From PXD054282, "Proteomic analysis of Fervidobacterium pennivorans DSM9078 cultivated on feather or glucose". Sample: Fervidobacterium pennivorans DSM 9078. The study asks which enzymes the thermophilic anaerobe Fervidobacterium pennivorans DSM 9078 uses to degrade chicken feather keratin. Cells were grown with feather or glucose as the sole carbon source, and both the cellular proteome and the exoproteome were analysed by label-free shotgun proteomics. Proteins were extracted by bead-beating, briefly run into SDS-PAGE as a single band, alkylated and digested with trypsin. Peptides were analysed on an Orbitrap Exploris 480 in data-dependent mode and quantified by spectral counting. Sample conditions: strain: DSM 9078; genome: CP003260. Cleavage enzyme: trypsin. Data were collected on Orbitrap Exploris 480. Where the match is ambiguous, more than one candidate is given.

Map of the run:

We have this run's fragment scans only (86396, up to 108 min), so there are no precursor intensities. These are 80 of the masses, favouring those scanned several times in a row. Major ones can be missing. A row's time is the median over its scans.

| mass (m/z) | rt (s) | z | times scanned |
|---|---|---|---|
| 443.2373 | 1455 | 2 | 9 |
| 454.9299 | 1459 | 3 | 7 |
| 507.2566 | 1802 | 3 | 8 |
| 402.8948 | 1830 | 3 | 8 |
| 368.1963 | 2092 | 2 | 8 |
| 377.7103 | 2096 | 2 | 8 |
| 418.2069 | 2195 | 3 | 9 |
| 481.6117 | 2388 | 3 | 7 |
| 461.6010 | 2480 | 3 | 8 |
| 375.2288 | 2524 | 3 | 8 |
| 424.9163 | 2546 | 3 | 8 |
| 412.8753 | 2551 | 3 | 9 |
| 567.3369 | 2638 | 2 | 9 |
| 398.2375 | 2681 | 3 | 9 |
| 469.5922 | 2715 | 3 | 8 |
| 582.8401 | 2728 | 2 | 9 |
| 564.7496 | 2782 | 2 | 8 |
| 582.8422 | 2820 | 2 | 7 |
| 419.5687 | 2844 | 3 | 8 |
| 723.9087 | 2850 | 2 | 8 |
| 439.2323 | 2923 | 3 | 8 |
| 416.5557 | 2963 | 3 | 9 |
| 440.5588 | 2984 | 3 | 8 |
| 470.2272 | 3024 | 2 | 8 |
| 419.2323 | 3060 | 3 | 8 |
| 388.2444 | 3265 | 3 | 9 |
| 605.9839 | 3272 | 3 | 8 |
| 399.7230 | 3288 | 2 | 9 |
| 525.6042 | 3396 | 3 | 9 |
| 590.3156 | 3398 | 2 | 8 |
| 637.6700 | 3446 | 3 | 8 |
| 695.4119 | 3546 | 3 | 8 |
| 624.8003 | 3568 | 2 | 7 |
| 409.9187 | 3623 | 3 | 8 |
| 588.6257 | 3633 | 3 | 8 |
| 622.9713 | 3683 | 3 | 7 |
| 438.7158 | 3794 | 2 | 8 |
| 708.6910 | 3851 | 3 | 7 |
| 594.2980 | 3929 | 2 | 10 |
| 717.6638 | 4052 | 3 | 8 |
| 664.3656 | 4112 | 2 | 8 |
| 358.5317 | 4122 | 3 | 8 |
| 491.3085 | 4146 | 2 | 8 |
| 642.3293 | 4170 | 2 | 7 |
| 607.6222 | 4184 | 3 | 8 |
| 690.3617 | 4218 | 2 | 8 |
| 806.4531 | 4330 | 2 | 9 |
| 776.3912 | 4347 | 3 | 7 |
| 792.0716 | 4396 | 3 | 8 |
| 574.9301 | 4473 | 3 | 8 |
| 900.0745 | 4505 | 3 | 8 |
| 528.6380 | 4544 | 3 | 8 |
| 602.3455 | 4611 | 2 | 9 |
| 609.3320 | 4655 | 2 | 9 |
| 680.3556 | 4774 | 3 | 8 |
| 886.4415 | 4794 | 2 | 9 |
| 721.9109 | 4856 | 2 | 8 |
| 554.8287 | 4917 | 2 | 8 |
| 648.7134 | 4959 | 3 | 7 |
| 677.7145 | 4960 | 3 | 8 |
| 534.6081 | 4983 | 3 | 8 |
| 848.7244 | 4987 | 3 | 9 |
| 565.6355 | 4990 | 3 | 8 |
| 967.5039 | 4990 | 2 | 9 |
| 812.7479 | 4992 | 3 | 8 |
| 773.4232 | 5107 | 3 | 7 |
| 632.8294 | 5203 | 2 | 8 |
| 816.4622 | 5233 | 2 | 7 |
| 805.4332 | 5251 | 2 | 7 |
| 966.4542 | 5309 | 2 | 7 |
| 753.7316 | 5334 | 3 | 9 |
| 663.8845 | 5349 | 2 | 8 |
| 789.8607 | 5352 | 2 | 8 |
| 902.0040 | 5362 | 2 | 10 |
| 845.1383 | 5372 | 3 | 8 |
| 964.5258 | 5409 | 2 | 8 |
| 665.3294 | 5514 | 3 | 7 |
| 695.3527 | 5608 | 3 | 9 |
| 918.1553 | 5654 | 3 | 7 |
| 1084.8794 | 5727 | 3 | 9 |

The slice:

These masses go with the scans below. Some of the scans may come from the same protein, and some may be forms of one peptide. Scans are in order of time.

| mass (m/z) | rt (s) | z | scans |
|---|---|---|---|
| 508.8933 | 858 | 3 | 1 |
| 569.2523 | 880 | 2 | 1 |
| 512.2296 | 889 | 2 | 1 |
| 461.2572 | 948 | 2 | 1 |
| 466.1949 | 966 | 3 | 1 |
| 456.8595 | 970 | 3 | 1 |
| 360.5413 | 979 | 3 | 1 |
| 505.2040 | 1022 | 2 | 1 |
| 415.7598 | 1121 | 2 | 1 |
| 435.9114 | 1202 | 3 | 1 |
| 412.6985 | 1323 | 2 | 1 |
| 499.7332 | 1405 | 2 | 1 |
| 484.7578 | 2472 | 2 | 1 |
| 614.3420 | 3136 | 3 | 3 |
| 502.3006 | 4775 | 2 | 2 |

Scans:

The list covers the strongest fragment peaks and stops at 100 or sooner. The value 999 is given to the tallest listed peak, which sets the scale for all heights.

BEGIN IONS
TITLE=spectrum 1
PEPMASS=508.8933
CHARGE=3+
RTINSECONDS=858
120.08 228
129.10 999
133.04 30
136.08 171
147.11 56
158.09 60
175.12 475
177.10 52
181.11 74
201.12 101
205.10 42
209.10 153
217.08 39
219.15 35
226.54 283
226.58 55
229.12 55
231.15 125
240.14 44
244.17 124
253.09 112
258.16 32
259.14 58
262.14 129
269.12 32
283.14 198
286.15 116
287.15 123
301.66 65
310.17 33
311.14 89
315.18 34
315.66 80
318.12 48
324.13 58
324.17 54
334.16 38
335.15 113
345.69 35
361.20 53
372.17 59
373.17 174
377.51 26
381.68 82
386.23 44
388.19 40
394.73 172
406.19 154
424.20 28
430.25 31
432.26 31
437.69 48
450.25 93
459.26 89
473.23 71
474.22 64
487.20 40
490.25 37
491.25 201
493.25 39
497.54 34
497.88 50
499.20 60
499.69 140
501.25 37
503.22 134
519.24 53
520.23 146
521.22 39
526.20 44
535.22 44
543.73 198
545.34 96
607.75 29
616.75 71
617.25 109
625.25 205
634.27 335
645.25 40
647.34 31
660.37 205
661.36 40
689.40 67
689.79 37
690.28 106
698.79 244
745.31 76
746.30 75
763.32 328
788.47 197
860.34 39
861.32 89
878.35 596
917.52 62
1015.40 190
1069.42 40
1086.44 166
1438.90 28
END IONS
Ion assignments: 878.35 (y7), 175.12 (y1), 634.27 (y5), 763.32 (y6), 698.79 (y11^2+), 120.08 (Imm-F), 625.25 (y10^2+), 283.14 (FY-28 internal), 543.73 (y9^2+), 1015.40 (y8), 373.17 (b6-17^2+), 136.08 (Imm-Y), 1086.44 (y9), 406.19 (y3), 209.10 (AH internal), 520.23 (y4), 499.69 (y8-17^2+), 503.22 (b8^2+), 335.15 (y2), 253.09 (HD internal), 617.25 (y5-17), 690.28 (y11-17^2+), 311.14 (FY internal), 861.32 (y7-17), 381.68 (b6^2+), 315.66 (b5-17^2+), 745.31 (y6-18), 746.30 (y6-17), 181.11 (AH-28 internal), 616.75 (y10-17^2+), 158.09 (y1-17), 499.20 (y8-18^2+), 372.17 (YAH internal), 259.14 (b2-17), 324.13 (AHD internal), 324.17 (b5^2+), 519.24 (FYAH internal), 318.12 (y2-17), 437.69 (b7-17^2+), 535.22 (y9-17^2+), 487.20 (YAHD internal), 1069.42 (y9-17), 493.25 (b4-17), 860.34 (y7-18), 689.79 (y11-18^2+), 258.16 (b2-18), 647.34 (b5), 133.04 (Imm-C(cam))
First choice: KFYAHDENNAC[Carbamidomethyl]R - 99%
Protein: Small ribosomal subunit protein uS17 (rpsQ, H9UD88)

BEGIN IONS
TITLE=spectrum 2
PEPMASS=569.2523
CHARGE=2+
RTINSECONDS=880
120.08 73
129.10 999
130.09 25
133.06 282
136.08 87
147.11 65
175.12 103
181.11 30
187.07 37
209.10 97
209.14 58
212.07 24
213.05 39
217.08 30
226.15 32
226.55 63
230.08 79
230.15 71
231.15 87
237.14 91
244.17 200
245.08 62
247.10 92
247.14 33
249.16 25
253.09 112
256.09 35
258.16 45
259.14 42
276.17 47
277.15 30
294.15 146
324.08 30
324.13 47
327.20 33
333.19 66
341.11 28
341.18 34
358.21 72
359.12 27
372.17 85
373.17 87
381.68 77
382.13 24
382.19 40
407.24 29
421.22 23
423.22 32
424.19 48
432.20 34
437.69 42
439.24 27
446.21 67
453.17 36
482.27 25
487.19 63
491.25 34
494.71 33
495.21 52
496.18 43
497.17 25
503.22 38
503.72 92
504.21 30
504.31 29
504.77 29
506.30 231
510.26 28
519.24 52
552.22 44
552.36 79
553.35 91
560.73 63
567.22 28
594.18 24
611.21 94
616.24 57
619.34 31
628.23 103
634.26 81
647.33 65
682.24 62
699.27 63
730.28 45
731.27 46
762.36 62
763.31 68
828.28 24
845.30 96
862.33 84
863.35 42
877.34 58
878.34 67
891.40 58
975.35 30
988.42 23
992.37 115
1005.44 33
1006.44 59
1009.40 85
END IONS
Against scan 1, the neutral mass is about 387.17 Da lighter. Recurring here: that scan's b5, b6^2+ and b8^2+. Moved by the same mass: that scan's y4 to 133.06 (y1 here), y5 to 247.10 (y2 here), y8 to 628.23 (y5 here), y9 to 699.27 (y6 here).
Ion assignments: 133.06 (y1), 992.37 (y8-17), 628.23 (y5), 845.30 (y7-17), 611.21 (y5-17), 247.10 (y2), 373.17 (b6-17^2+), 136.08 (Imm-Y), 1009.40 (y8), 372.17 (YAH internal), 862.33 (y7), 230.08 (y2-17), 381.68 (b6^2+), 120.08 (Imm-F), 446.21 (b7^2+), 647.33 (b5), 560.73 (prec-17^2+), 487.19 (YAHD internal), 699.27 (y6), 762.36 (b6), 682.24 (y6-17), 891.40 (b7), 519.24 (FYAH internal), 276.17 (b2), 324.13 (AHD internal), 258.16 (b2-18), 496.18 (HDEN internal), 259.14 (b2-17), 437.69 (b7-17^2+), 503.22 (b8^2+), 453.17 (AHDE internal), 1005.44 (b8), 494.71 (b8-17^2+), 619.34 (a5), 359.12 (y3-17), 439.24 (b3), 421.22 (b3-18), 988.42 (b8-17)
First choice: KFYAHDENN - 99%
Protein: Small ribosomal subunit protein uS17 (rpsQ, H9UD88)

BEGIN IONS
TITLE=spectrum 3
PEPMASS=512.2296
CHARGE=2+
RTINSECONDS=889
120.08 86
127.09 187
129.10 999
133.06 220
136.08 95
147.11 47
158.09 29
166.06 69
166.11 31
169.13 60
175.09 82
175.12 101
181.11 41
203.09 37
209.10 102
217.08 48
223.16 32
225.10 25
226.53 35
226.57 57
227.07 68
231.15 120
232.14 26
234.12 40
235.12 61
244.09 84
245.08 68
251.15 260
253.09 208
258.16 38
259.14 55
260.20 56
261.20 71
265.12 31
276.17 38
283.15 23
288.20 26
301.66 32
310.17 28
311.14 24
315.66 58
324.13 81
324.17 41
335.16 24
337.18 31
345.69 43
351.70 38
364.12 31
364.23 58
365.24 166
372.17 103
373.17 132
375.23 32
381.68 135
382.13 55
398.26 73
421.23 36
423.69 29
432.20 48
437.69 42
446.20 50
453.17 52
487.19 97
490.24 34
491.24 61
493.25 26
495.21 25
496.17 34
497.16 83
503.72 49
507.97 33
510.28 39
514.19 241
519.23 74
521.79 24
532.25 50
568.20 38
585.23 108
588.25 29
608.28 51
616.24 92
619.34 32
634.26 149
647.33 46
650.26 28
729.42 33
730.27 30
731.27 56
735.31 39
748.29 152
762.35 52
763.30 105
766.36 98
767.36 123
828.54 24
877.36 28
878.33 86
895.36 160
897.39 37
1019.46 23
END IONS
Relative to scan 2, the neutral mass is about 114.05 Da lighter. The peaks in common include scan 2's b2, b5, b6, b6^2+, b7^2+ and y1. Shifted by that mass: scan 2's y5 to 514.19 (y4 here), y6 to 585.23 (y5 here), y7 to 748.29 (y6 here), y8 to 895.36 (y7 here).
Ion assignments: 514.19 (y4), 133.06 (y1), 895.36 (y7), 748.29 (y6), 381.68 (b6^2+), 373.17 (b6-17^2+), 585.23 (y5), 372.17 (YAH internal), 487.19 (YAHD internal), 136.08 (Imm-Y), 120.08 (Imm-F), 878.33 (y7-17), 244.09 (y2-18), 497.16 (y4-17), 324.13 (AHD internal), 519.23 (FYAH internal), 245.08 (y2-17), 315.66 (b5-17^2+), 731.27 (y6-17), 259.14 (b2-17), 762.35 (b6), 453.17 (AHDE internal), 446.20 (b7^2+), 503.72 (prec-17^2+), 647.33 (b5), 437.69 (b7-17^2+), 324.17 (b5^2+), 258.16 (b2-18), 276.17 (b2), 568.20 (y5-17), 421.23 (b3-18), 496.17 (y4-18), 730.27 (y6-18), 493.25 (b4-17)
First choice: KFYAHDEN - 99%
Protein: Small ribosomal subunit protein uS17 (rpsQ, H9UD88)

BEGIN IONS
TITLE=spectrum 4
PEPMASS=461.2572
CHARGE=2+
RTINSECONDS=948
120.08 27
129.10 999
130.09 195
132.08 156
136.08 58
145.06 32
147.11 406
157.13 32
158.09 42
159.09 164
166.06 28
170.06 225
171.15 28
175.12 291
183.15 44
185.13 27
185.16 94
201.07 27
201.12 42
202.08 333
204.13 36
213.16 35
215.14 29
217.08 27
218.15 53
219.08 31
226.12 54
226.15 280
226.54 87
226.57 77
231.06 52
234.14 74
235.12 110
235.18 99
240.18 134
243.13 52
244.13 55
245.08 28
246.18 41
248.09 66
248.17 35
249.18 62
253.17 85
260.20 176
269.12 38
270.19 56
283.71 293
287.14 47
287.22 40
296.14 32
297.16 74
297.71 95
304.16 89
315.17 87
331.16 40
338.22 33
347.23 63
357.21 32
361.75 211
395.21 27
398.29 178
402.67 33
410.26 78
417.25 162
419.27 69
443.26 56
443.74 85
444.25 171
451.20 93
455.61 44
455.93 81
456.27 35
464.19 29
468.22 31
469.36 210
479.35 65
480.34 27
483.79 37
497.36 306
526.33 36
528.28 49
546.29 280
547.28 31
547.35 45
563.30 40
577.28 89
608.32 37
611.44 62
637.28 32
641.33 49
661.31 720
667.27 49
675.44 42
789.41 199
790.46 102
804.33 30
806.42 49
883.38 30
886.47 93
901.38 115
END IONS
Ion assignments: 129.10 (y1-18), 147.11 (y1), 130.09 (y1-17), 790.46 (y7), 347.23 (y3), 547.35 (y5), 675.44 (y6), 246.18 (y2), 338.22 (y6^2+), 219.08 (a2), 215.14 (y4-17^2+)
First choice: MDKTVTVK - 90%
Protein: Small ribosomal subunit protein uS17 (rpsQ, H9UD88)

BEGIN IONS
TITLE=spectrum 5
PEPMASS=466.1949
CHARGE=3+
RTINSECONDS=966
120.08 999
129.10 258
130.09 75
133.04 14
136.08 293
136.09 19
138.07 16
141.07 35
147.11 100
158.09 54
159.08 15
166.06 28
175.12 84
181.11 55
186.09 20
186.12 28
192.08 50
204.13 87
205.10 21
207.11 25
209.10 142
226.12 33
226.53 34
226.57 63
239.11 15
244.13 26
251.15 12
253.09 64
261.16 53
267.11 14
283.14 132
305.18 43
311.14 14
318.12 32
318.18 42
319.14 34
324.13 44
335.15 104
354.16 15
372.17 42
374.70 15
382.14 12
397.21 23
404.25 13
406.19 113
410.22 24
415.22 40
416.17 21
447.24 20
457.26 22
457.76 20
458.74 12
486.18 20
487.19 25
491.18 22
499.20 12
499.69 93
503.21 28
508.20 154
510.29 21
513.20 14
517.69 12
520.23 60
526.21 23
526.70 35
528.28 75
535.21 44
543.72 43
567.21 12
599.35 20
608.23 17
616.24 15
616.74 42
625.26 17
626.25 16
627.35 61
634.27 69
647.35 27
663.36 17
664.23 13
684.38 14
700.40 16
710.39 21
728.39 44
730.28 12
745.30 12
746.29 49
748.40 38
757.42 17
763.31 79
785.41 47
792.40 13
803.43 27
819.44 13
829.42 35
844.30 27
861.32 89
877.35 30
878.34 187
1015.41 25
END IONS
Against scan 1, this peptide measures about 128.10 Da lighter. Shared peaks include scan 1's y1, y2, y3, y4, y7, y9^2+ and y10^2+.
Ion assignments: 120.08 (Imm-F), 136.08 (Imm-Y), 878.34 (y7), 508.20 (y8^2+), 209.10 (AH internal), 283.14 (a2), 406.19 (y3), 335.15 (y2), 499.69 (y8-17^2+), 861.32 (y7-17), 175.12 (y1), 763.31 (b6), 634.27 (b5), 253.09 (HD internal), 520.23 (y4), 181.11 (AH-28 internal), 158.09 (y1-17), 746.29 (y6-17), 535.21 (y9-17^2+), 324.13 (AHD internal), 543.72 (y9^2+), 616.74 (y10-17^2+), 372.17 (YAH internal), 318.12 (y2-17), 877.35 (b7), 503.21 (y4-17), 487.19 (b8-18^2+), 186.09 (NA internal), 625.26 (y10^2+), 311.14 (b2), 133.04 (Imm-C(cam)), 745.30 (b6-18), 499.20 (y8-18^2+)
First choice: FYAHDENNAC[Carbamidomethyl]R - 99%
Protein: Small ribosomal subunit protein uS17 (rpsQ, H9UD88)
Probable co-eluting peptide: RLEEVTGK/2 at m/z 466.26, with 147.11 (y1), 204.13 (y2), 305.18 (y3), 528.28 (b4), 627.35 (b5), 728.39 (b6), 785.41 (b7)

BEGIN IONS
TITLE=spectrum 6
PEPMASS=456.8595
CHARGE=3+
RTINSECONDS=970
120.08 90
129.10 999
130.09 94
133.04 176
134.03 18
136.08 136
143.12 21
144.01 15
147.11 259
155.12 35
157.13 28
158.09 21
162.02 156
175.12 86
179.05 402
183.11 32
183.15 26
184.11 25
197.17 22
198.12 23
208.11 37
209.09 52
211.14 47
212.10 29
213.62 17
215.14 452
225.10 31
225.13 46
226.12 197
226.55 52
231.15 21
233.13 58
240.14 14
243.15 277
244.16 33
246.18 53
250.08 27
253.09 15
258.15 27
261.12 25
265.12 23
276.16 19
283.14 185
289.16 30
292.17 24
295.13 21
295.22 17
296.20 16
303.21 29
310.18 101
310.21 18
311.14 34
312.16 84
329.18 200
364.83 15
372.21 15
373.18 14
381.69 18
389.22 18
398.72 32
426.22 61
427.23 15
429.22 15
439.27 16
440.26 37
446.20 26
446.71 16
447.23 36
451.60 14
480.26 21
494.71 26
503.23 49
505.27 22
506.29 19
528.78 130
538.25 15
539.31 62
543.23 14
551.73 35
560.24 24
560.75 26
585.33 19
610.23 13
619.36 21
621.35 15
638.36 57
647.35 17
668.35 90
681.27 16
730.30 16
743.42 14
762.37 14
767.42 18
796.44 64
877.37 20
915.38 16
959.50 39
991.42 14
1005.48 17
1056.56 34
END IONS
Against scan 1, the neutral mass is about 156.10 Da lighter. The peaks in common include that scan's b6^2+ and b8^2+. Shifted by that mass: that scan's y2 to 179.05 (y1 here), y3 to 250.08 (y2 here).
Ion assignments: 179.05 (y1), 133.04 (Imm-C(cam)), 136.08 (Imm-Y), 120.08 (Imm-F), 503.23 (b8^2+), 551.73 (b9-17^2+), 250.08 (y2), 494.71 (b8-17^2+), 560.75 (b9^2+ isotope), 446.20 (b7^2+), 560.24 (b9^2+), 381.69 (b6^2+), 373.18 (b6-17^2+)
First choice: KFYAHDENNAC[Carbamidomethyl] - 60%; alternatively other - 40%
Protein: Small ribosomal subunit protein uS17 (rpsQ, H9UD88), if the peptide is right

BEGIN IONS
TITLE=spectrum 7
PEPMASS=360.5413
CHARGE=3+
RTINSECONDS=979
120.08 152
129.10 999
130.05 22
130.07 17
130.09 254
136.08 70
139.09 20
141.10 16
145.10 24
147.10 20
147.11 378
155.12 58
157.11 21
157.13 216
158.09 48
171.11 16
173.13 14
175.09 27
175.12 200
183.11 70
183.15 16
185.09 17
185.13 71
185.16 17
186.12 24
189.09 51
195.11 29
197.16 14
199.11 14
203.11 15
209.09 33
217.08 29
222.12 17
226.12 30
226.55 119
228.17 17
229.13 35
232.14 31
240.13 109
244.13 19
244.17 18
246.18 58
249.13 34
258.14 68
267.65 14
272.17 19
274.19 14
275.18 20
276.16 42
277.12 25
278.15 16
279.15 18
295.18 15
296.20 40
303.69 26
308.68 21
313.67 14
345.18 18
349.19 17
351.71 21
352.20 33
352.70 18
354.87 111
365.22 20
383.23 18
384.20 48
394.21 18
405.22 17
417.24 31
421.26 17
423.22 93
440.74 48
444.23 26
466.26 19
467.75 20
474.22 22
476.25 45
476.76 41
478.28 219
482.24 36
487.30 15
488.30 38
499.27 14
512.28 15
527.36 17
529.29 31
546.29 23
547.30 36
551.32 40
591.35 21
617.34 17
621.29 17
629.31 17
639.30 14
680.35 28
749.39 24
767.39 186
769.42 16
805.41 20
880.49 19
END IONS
Ion assignments: 129.10 (y1-18), 147.11 (y1), 130.09 (y1-17), 767.39 (y6), 120.08 (Imm-F), 354.87 (prec-17^3+), 423.22 (y3), 183.11 (b2-17), 258.14 (y2-18), 440.74 (y7^2+), 384.20 (y6^2+), 476.25 (y8^2+), 276.16 (y2), 296.20 (b3-17), 551.32 (y4), 529.29 (b5), 680.35 (y5), 749.39 (y6-18), 467.75 (y8-17^2+), 880.49 (y7), 345.18 (SEK internal), 394.21 (b7-17^2+), 383.23 (b4-17), 130.07 (y2-17^2+), 405.22 (y3-18), 512.28 (b5-17), 267.65 (y4-17^2+)
First choice: KALSEKFEK - 99%
Protein: Ribonuclease P protein component (rnpA, H9UCT9)

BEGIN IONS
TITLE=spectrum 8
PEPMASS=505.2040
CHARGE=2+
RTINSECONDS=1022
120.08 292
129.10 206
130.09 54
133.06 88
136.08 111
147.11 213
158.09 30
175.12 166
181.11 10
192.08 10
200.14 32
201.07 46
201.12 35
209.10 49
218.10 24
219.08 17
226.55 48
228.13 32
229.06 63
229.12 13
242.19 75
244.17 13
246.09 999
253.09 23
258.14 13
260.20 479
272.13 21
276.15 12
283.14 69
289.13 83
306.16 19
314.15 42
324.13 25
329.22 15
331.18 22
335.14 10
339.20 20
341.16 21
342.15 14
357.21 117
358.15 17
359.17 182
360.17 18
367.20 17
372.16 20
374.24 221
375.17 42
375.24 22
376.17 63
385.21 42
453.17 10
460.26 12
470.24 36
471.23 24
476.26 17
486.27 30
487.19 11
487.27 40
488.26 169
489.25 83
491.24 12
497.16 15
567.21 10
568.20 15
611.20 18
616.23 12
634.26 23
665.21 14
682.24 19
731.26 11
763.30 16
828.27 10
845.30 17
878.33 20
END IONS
Ion assignments: 120.08 (Imm-F), 136.08 (Imm-Y), 133.06 (y1), 283.14 (a2), 634.26 (b5), 682.24 (y6-17), 611.20 (y5-17), 845.30 (y7-17), 763.30 (b6)
First choice: FYAHDENN - 40%; alternatively other - 60%
Protein: Small ribosomal subunit protein uS17 (rpsQ, H9UD88), if the peptide is right

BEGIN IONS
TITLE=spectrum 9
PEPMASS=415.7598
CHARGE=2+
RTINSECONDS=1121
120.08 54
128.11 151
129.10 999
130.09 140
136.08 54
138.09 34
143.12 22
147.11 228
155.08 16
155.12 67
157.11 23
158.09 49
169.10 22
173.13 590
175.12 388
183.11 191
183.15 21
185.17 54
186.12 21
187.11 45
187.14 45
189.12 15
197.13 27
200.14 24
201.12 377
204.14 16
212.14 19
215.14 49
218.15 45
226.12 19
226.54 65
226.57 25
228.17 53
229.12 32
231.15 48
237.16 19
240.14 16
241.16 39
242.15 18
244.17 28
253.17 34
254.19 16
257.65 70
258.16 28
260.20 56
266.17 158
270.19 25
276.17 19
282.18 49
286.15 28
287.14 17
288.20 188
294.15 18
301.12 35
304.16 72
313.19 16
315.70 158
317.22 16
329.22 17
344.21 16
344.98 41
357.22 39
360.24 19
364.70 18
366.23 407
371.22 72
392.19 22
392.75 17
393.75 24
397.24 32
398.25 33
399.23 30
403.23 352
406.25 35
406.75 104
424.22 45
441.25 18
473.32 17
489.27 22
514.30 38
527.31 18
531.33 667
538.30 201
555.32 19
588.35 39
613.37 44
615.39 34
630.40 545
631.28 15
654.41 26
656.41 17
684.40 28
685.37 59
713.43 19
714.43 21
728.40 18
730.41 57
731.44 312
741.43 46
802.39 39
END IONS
Ion assignments: 531.33 (y4), 173.13 (a2), 630.40 (y5), 366.23 (y6^2+), 175.12 (y1), 201.12 (b2), 403.23 (y3), 731.44 (y6), 183.11 (b2-18), 315.70 (y5^2+), 266.17 (y4^2+), 406.75 (prec-18^2+), 304.16 (y2), 257.65 (y4-17^2+), 228.17 (VK internal), 158.09 (y1-17), 282.18 (b3-18), 613.37 (y5-17), 357.22 (y6-18^2+), 514.30 (y4-17), 229.12 (VE internal), 286.15 (y2-18), 157.11 (y1-18), 713.43 (y6-18), 329.22 (TVK internal), 287.14 (y2-17)
First choice: VTVKVER - 99%
Protein: Small ribosomal subunit protein uS17 (rpsQ, H9UD88)

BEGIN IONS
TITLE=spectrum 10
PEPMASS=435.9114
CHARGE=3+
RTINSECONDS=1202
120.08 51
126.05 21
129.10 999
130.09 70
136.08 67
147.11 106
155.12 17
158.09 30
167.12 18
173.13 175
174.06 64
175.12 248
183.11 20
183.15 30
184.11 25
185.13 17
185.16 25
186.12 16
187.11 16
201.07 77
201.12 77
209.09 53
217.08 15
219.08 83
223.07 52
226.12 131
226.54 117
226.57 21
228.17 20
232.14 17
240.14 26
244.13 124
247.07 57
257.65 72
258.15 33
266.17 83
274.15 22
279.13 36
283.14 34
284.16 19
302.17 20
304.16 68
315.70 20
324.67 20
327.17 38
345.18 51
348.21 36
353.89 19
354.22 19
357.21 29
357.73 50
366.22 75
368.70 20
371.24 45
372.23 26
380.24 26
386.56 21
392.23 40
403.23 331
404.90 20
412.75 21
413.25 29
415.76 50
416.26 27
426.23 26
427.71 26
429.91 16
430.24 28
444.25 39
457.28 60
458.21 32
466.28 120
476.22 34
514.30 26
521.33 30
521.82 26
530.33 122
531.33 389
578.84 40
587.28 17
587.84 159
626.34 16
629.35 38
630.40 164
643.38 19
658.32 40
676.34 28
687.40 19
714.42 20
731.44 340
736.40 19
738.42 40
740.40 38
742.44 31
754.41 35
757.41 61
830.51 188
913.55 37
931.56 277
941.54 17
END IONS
Compared with scan 4, this peptide measures about 384.21 Da heavier. Shifted by that mass, divided by the ion's charge: scan 4's y1 to 531.33 (y4 here), y2 to 630.40 (y5 here), y3 to 731.44 (y6 here), y5 to 931.56 (y8 here), y6^2+ to 530.33 (y9^2+ here).
Ion assignments: 531.33 (y4), 731.44 (y6), 403.23 (y3), 931.56 (y8), 175.12 (y1), 830.51 (y7), 173.13 (TV-28 internal), 630.40 (y5), 587.84 (y10^2+), 244.13 (DK internal), 530.33 (y9^2+), 466.28 (y8^2+), 219.08 (a2), 266.17 (y4^2+), 201.12 (TV internal), 366.22 (y6^2+), 257.65 (y4-17^2+), 304.16 (y2), 457.28 (y8-18^2+), 247.07 (b2), 345.18 (DKT internal), 415.76 (y7^2+), 658.32 (b6-18), 578.84 (y10-18^2+), 392.23 (y10^3+), 444.25 (DKTV internal), 327.17 (DKT-18 internal), 913.55 (y8-18), 476.22 (b4), 458.21 (b4-18), 158.09 (y1-17), 521.33 (y9-18^2+), 357.21 (KVE internal), 676.34 (b6), 514.30 (y4-17), 521.82 (y9-17^2+), 183.11 (TV-18 internal), 315.70 (y5^2+), 714.42 (y6-17), 302.17 (TVT internal), 228.17 (VK internal), 353.89 (y9^3+), 284.16 (TVT-18 internal), 429.91 (prec-18^3+)
First choice: MDKTVTVKVER - 99%
Protein: Small ribosomal subunit protein uS17 (rpsQ, H9UD88)

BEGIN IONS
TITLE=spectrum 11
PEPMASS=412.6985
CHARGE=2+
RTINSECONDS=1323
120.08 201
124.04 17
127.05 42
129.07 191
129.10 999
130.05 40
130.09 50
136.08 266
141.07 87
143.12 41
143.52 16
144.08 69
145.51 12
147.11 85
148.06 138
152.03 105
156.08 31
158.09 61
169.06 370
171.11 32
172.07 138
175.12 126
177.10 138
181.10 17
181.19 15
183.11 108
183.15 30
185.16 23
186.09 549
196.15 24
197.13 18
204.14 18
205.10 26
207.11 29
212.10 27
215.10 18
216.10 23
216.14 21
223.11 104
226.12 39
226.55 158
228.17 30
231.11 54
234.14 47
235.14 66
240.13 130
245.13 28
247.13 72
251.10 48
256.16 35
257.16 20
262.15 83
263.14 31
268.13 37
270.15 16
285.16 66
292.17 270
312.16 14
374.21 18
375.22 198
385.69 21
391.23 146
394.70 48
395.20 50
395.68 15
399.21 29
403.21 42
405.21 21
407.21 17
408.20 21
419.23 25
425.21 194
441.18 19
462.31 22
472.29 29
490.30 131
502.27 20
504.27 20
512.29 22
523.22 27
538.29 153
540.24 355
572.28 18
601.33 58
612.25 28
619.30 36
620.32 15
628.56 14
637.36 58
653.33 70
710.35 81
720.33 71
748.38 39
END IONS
Ion assignments: 540.24 (y4), 136.08 (Imm-Y), 425.21 (y3), 172.07 (b2), 175.12 (y1), 262.15 (y2), 710.35 (y6), 653.33 (y5), 144.08 (a2), 285.16 (b3), 158.09 (y1-17), 268.13 (b3-17), 245.13 (y2-17), 257.16 (a3), 407.21 (y3-18)
First choice: NGLDYSR - 99%
Protein: Ribonuclease P protein component (rnpA, H9UCT9)

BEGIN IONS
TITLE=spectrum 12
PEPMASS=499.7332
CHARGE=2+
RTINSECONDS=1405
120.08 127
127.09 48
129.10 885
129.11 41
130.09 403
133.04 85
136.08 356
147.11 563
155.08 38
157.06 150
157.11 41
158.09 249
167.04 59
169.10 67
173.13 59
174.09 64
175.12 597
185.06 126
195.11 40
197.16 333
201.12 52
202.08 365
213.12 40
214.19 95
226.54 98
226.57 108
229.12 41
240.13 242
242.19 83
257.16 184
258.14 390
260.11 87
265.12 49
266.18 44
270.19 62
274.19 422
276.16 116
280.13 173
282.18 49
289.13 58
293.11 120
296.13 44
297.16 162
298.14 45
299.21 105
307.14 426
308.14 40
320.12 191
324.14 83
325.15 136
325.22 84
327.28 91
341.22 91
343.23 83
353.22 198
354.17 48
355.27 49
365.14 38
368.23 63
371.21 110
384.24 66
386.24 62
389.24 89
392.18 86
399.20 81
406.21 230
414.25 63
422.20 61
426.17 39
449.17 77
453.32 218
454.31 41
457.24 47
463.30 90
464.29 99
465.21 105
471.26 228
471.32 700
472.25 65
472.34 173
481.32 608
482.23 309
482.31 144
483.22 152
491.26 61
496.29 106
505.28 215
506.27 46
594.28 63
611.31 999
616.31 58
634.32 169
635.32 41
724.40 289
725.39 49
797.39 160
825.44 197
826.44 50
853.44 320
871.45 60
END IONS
Ion assignments: 129.10 (y1-18), 147.11 (y1), 307.14 (y2), 130.09 (y1-17), 202.08 (b2), 136.08 (Imm-Y), 406.21 (y3), 505.28 (y4), 634.32 (y5), 797.39 (y6), 185.06 (b2-17), 392.18 (YEV internal), 133.04 (Imm-C(cam)), 399.20 (y6^2+), 174.09 (a2), 365.14 (b3)
First choice: SNYEVVC[Carbamidomethyl]K - 99%
Protein: Ribonuclease P protein component (rnpA, H9UCT9)
Probable co-eluting peptide: RLPEDIEK/2 at m/z 500.28, with 270.19 (b2), 276.16 (y2), 389.24 (y3), 496.29 (b4), 611.31 (b5), 724.40 (b6), 853.44 (b7)

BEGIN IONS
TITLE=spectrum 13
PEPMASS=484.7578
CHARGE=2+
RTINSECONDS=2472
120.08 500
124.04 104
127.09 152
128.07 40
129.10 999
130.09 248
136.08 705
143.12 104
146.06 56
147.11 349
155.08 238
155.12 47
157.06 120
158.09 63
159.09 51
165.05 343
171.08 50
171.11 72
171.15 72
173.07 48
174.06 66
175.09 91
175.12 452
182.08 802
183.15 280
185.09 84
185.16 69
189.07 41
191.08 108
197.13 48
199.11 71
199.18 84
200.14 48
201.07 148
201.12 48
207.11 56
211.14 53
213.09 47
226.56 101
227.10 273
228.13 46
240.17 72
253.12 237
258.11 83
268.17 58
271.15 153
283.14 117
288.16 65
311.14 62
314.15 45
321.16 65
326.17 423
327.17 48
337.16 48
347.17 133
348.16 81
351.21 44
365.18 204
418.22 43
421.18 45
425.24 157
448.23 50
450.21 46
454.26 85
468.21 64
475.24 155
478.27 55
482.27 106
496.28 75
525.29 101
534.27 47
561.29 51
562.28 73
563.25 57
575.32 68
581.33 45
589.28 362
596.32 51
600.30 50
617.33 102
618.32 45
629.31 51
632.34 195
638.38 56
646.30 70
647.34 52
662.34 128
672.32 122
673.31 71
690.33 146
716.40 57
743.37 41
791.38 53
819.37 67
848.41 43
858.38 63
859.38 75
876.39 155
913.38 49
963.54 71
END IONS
Ion assignments: nothing assigned
First choice: none found

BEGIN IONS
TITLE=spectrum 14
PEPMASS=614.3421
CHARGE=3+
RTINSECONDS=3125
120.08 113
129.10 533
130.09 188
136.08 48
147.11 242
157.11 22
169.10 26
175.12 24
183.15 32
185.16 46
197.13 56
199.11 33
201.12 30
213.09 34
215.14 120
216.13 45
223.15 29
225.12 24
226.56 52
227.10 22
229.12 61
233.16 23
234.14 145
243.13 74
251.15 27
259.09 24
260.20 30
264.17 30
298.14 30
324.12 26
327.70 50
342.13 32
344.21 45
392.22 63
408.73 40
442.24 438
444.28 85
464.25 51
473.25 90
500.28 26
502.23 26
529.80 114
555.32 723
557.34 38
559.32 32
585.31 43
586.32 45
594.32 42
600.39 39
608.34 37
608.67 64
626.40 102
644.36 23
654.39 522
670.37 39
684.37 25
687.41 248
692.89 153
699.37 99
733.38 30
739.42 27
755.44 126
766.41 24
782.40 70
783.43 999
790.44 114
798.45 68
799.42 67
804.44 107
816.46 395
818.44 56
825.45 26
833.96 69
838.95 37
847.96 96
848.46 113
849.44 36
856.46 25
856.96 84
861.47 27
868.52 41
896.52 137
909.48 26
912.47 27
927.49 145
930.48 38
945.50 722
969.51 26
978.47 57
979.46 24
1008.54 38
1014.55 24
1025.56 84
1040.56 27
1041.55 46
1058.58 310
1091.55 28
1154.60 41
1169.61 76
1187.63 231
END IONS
Ion assignments: 783.43 (b7), 555.32 (b5), 945.50 (y8), 129.10 (y1-18), 654.39 (b6), 442.24 (b4), 816.46 (y7), 1058.58 (y9), 687.41 (y6), 147.11 (y1), 1187.63 (y10), 130.09 (y1-17), 927.49 (y8-18), 234.14 (y2), 896.52 (b8), 755.44 (a7), 215.14 (EI-28 internal), 529.80 (y9^2+), 848.46 (b15^2+ isotope), 804.44 (b14^2+), 626.40 (a6), 699.37 (b12^2+), 847.96 (b15^2+), 473.25 (y8^2+), 444.28 (y4), 1025.56 (b9), 1169.61 (y10-18), 243.13 (EI internal), 833.96 (y15-18^2+), 798.45 (y7-18), 799.42 (y7-17), 608.67 (prec-17^3+), 392.22 (b7^2+), 229.12 (DI internal), 464.25 (y8-18^2+), 327.70 (b6^2+), 1041.55 (y9-17), 216.13 (y2-18), 344.21 (y6^2+), 585.31 (y10-18^2+), 594.32 (y10^2+), 868.52 (a8), 1154.60 (b10), 408.73 (y7^2+), 600.39 (y5), 1008.54 (b9-17), 608.34 (prec-18^3+), 838.95 (b15-18^2+), 201.12 (LS internal), 1040.56 (y9-18), 225.12 (EI-18 internal), 259.09 (EE internal), 766.41 (b7-17)
First choice: RIGDIVEIEESRPLSK - 99%
Protein: Small ribosomal subunit protein uS17 (rpsQ, H9UD88)

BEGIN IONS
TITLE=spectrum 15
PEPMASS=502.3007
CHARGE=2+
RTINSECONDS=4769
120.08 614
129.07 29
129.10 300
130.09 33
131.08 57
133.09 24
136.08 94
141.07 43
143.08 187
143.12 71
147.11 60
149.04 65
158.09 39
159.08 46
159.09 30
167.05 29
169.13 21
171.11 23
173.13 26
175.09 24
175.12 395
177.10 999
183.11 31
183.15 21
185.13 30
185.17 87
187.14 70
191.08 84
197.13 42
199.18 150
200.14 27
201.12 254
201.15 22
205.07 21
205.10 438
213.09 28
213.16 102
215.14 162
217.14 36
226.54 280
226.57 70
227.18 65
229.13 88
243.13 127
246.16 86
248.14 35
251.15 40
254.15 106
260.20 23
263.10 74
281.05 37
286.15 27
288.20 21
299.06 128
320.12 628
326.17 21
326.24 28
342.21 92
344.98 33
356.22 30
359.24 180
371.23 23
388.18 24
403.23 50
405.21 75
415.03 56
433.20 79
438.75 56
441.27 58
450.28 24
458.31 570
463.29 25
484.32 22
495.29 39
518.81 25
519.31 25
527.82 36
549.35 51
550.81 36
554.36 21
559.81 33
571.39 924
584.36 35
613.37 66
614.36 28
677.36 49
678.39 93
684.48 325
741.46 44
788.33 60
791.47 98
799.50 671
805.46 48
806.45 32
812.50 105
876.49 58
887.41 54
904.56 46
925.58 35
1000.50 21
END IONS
Ion assignments: 177.10 (a2), 571.39 (y5), 799.50 (y7), 320.12 (b3), 120.08 (Imm-F), 458.31 (y4), 205.10 (b2), 175.12 (y1), 684.48 (y6), 359.24 (y3), 199.18 (II-28 internal), 213.16 (IV internal), 229.13 (y2-17), 185.17 (IV-28 internal), 246.16 (y2), 433.20 (b4), 405.21 (a4), 263.10 (FD internal), 227.18 (II internal), 158.09 (y1-17), 185.13 (IA internal), 326.24 (IIV internal), 554.36 (y5-17)
First choice: GFDIIVIAR - 99%
Protein: Ribonuclease P protein component (rnpA, H9UCT9)

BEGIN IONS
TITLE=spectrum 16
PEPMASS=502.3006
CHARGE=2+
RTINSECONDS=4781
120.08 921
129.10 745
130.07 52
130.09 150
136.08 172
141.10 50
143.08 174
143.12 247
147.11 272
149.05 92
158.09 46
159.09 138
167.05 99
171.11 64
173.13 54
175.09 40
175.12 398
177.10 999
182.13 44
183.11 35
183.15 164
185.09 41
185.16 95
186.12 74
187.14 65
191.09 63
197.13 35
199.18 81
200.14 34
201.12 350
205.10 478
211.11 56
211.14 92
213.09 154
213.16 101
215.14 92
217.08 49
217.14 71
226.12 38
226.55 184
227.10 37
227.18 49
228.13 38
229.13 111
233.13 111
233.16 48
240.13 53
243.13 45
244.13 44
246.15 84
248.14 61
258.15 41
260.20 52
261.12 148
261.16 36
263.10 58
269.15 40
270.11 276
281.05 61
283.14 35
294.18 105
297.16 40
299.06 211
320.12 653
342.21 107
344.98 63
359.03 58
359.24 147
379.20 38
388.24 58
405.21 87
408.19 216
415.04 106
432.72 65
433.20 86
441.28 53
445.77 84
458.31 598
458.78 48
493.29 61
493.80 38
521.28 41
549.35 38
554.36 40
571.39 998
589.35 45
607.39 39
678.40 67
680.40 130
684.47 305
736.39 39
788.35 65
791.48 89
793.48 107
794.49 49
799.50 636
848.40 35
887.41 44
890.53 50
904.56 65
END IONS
The same precursor as scan 15 and at about the same time. Recurring here: that scan's b3, y1, y2, y3, y4, y5, y6 and y7.
Ion assignments: 177.10 (a2), 571.39 (y5), 120.08 (Imm-F), 320.12 (b3), 799.50 (y7), 458.31 (y4), 205.10 (b2), 175.12 (y1), 684.47 (y6), 359.24 (y3), 229.13 (y2-17), 342.21 (y3-17), 213.16 (IV internal), 185.16 (IV-28 internal), 246.15 (y2), 199.18 (II-28 internal), 493.29 (prec-18^2+), 263.10 (FD internal), 441.28 (y4-17), 227.18 (II internal), 158.09 (y1-17), 554.36 (y5-17)
First choice: GFDIIVIAR - 99%
Protein: Ribonuclease P protein component (rnpA, H9UCT9)

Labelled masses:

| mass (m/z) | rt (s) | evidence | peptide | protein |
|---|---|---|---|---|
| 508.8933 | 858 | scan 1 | KFYAHDENNAC[Carbamidomethyl]R | rpsQ |
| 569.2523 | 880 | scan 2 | KFYAHDENN | rpsQ |
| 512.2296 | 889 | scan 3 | KFYAHDEN | rpsQ |
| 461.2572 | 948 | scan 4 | MDKTVTVK | rpsQ |
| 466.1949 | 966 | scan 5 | FYAHDENNAC[Carbamidomethyl]R | rpsQ |
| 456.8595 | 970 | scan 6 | KFYAHDENNAC[Carbamidomethyl] (uncertain) | rpsQ, if the peptide is right |
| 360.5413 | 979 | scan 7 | KALSEKFEK | rnpA |
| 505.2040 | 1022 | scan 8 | FYAHDENN (only a guess) | rpsQ, if the peptide is right |
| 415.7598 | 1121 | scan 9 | VTVKVER | rpsQ |
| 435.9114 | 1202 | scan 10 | MDKTVTVKVER | rpsQ |
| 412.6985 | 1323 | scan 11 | NGLDYSR | rnpA |
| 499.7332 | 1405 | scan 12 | SNYEVVC[Carbamidomethyl]K | rnpA |
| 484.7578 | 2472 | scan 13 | unassigned | - |
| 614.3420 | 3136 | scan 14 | RIGDIVEIEESRPLSK | rpsQ |
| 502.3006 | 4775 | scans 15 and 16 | GFDIIVIAR | rnpA |

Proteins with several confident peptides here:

- Scans 1, 2, 3, 4, 5, 9, 10 and 14: 8 peptides of Small ribosomal subunit protein uS17 (rpsQ, H9UD88). These scans cover residues 15-25 and 41-67 of its 102 residues. Scans 6 and 8 may belong here too.
- Scans 7, 11, 12, 15 and 16: 4 peptides of Ribonuclease P protein component (rnpA, H9UCT9). These scans cover residues 45-51 and 87-112 of its 131 residues.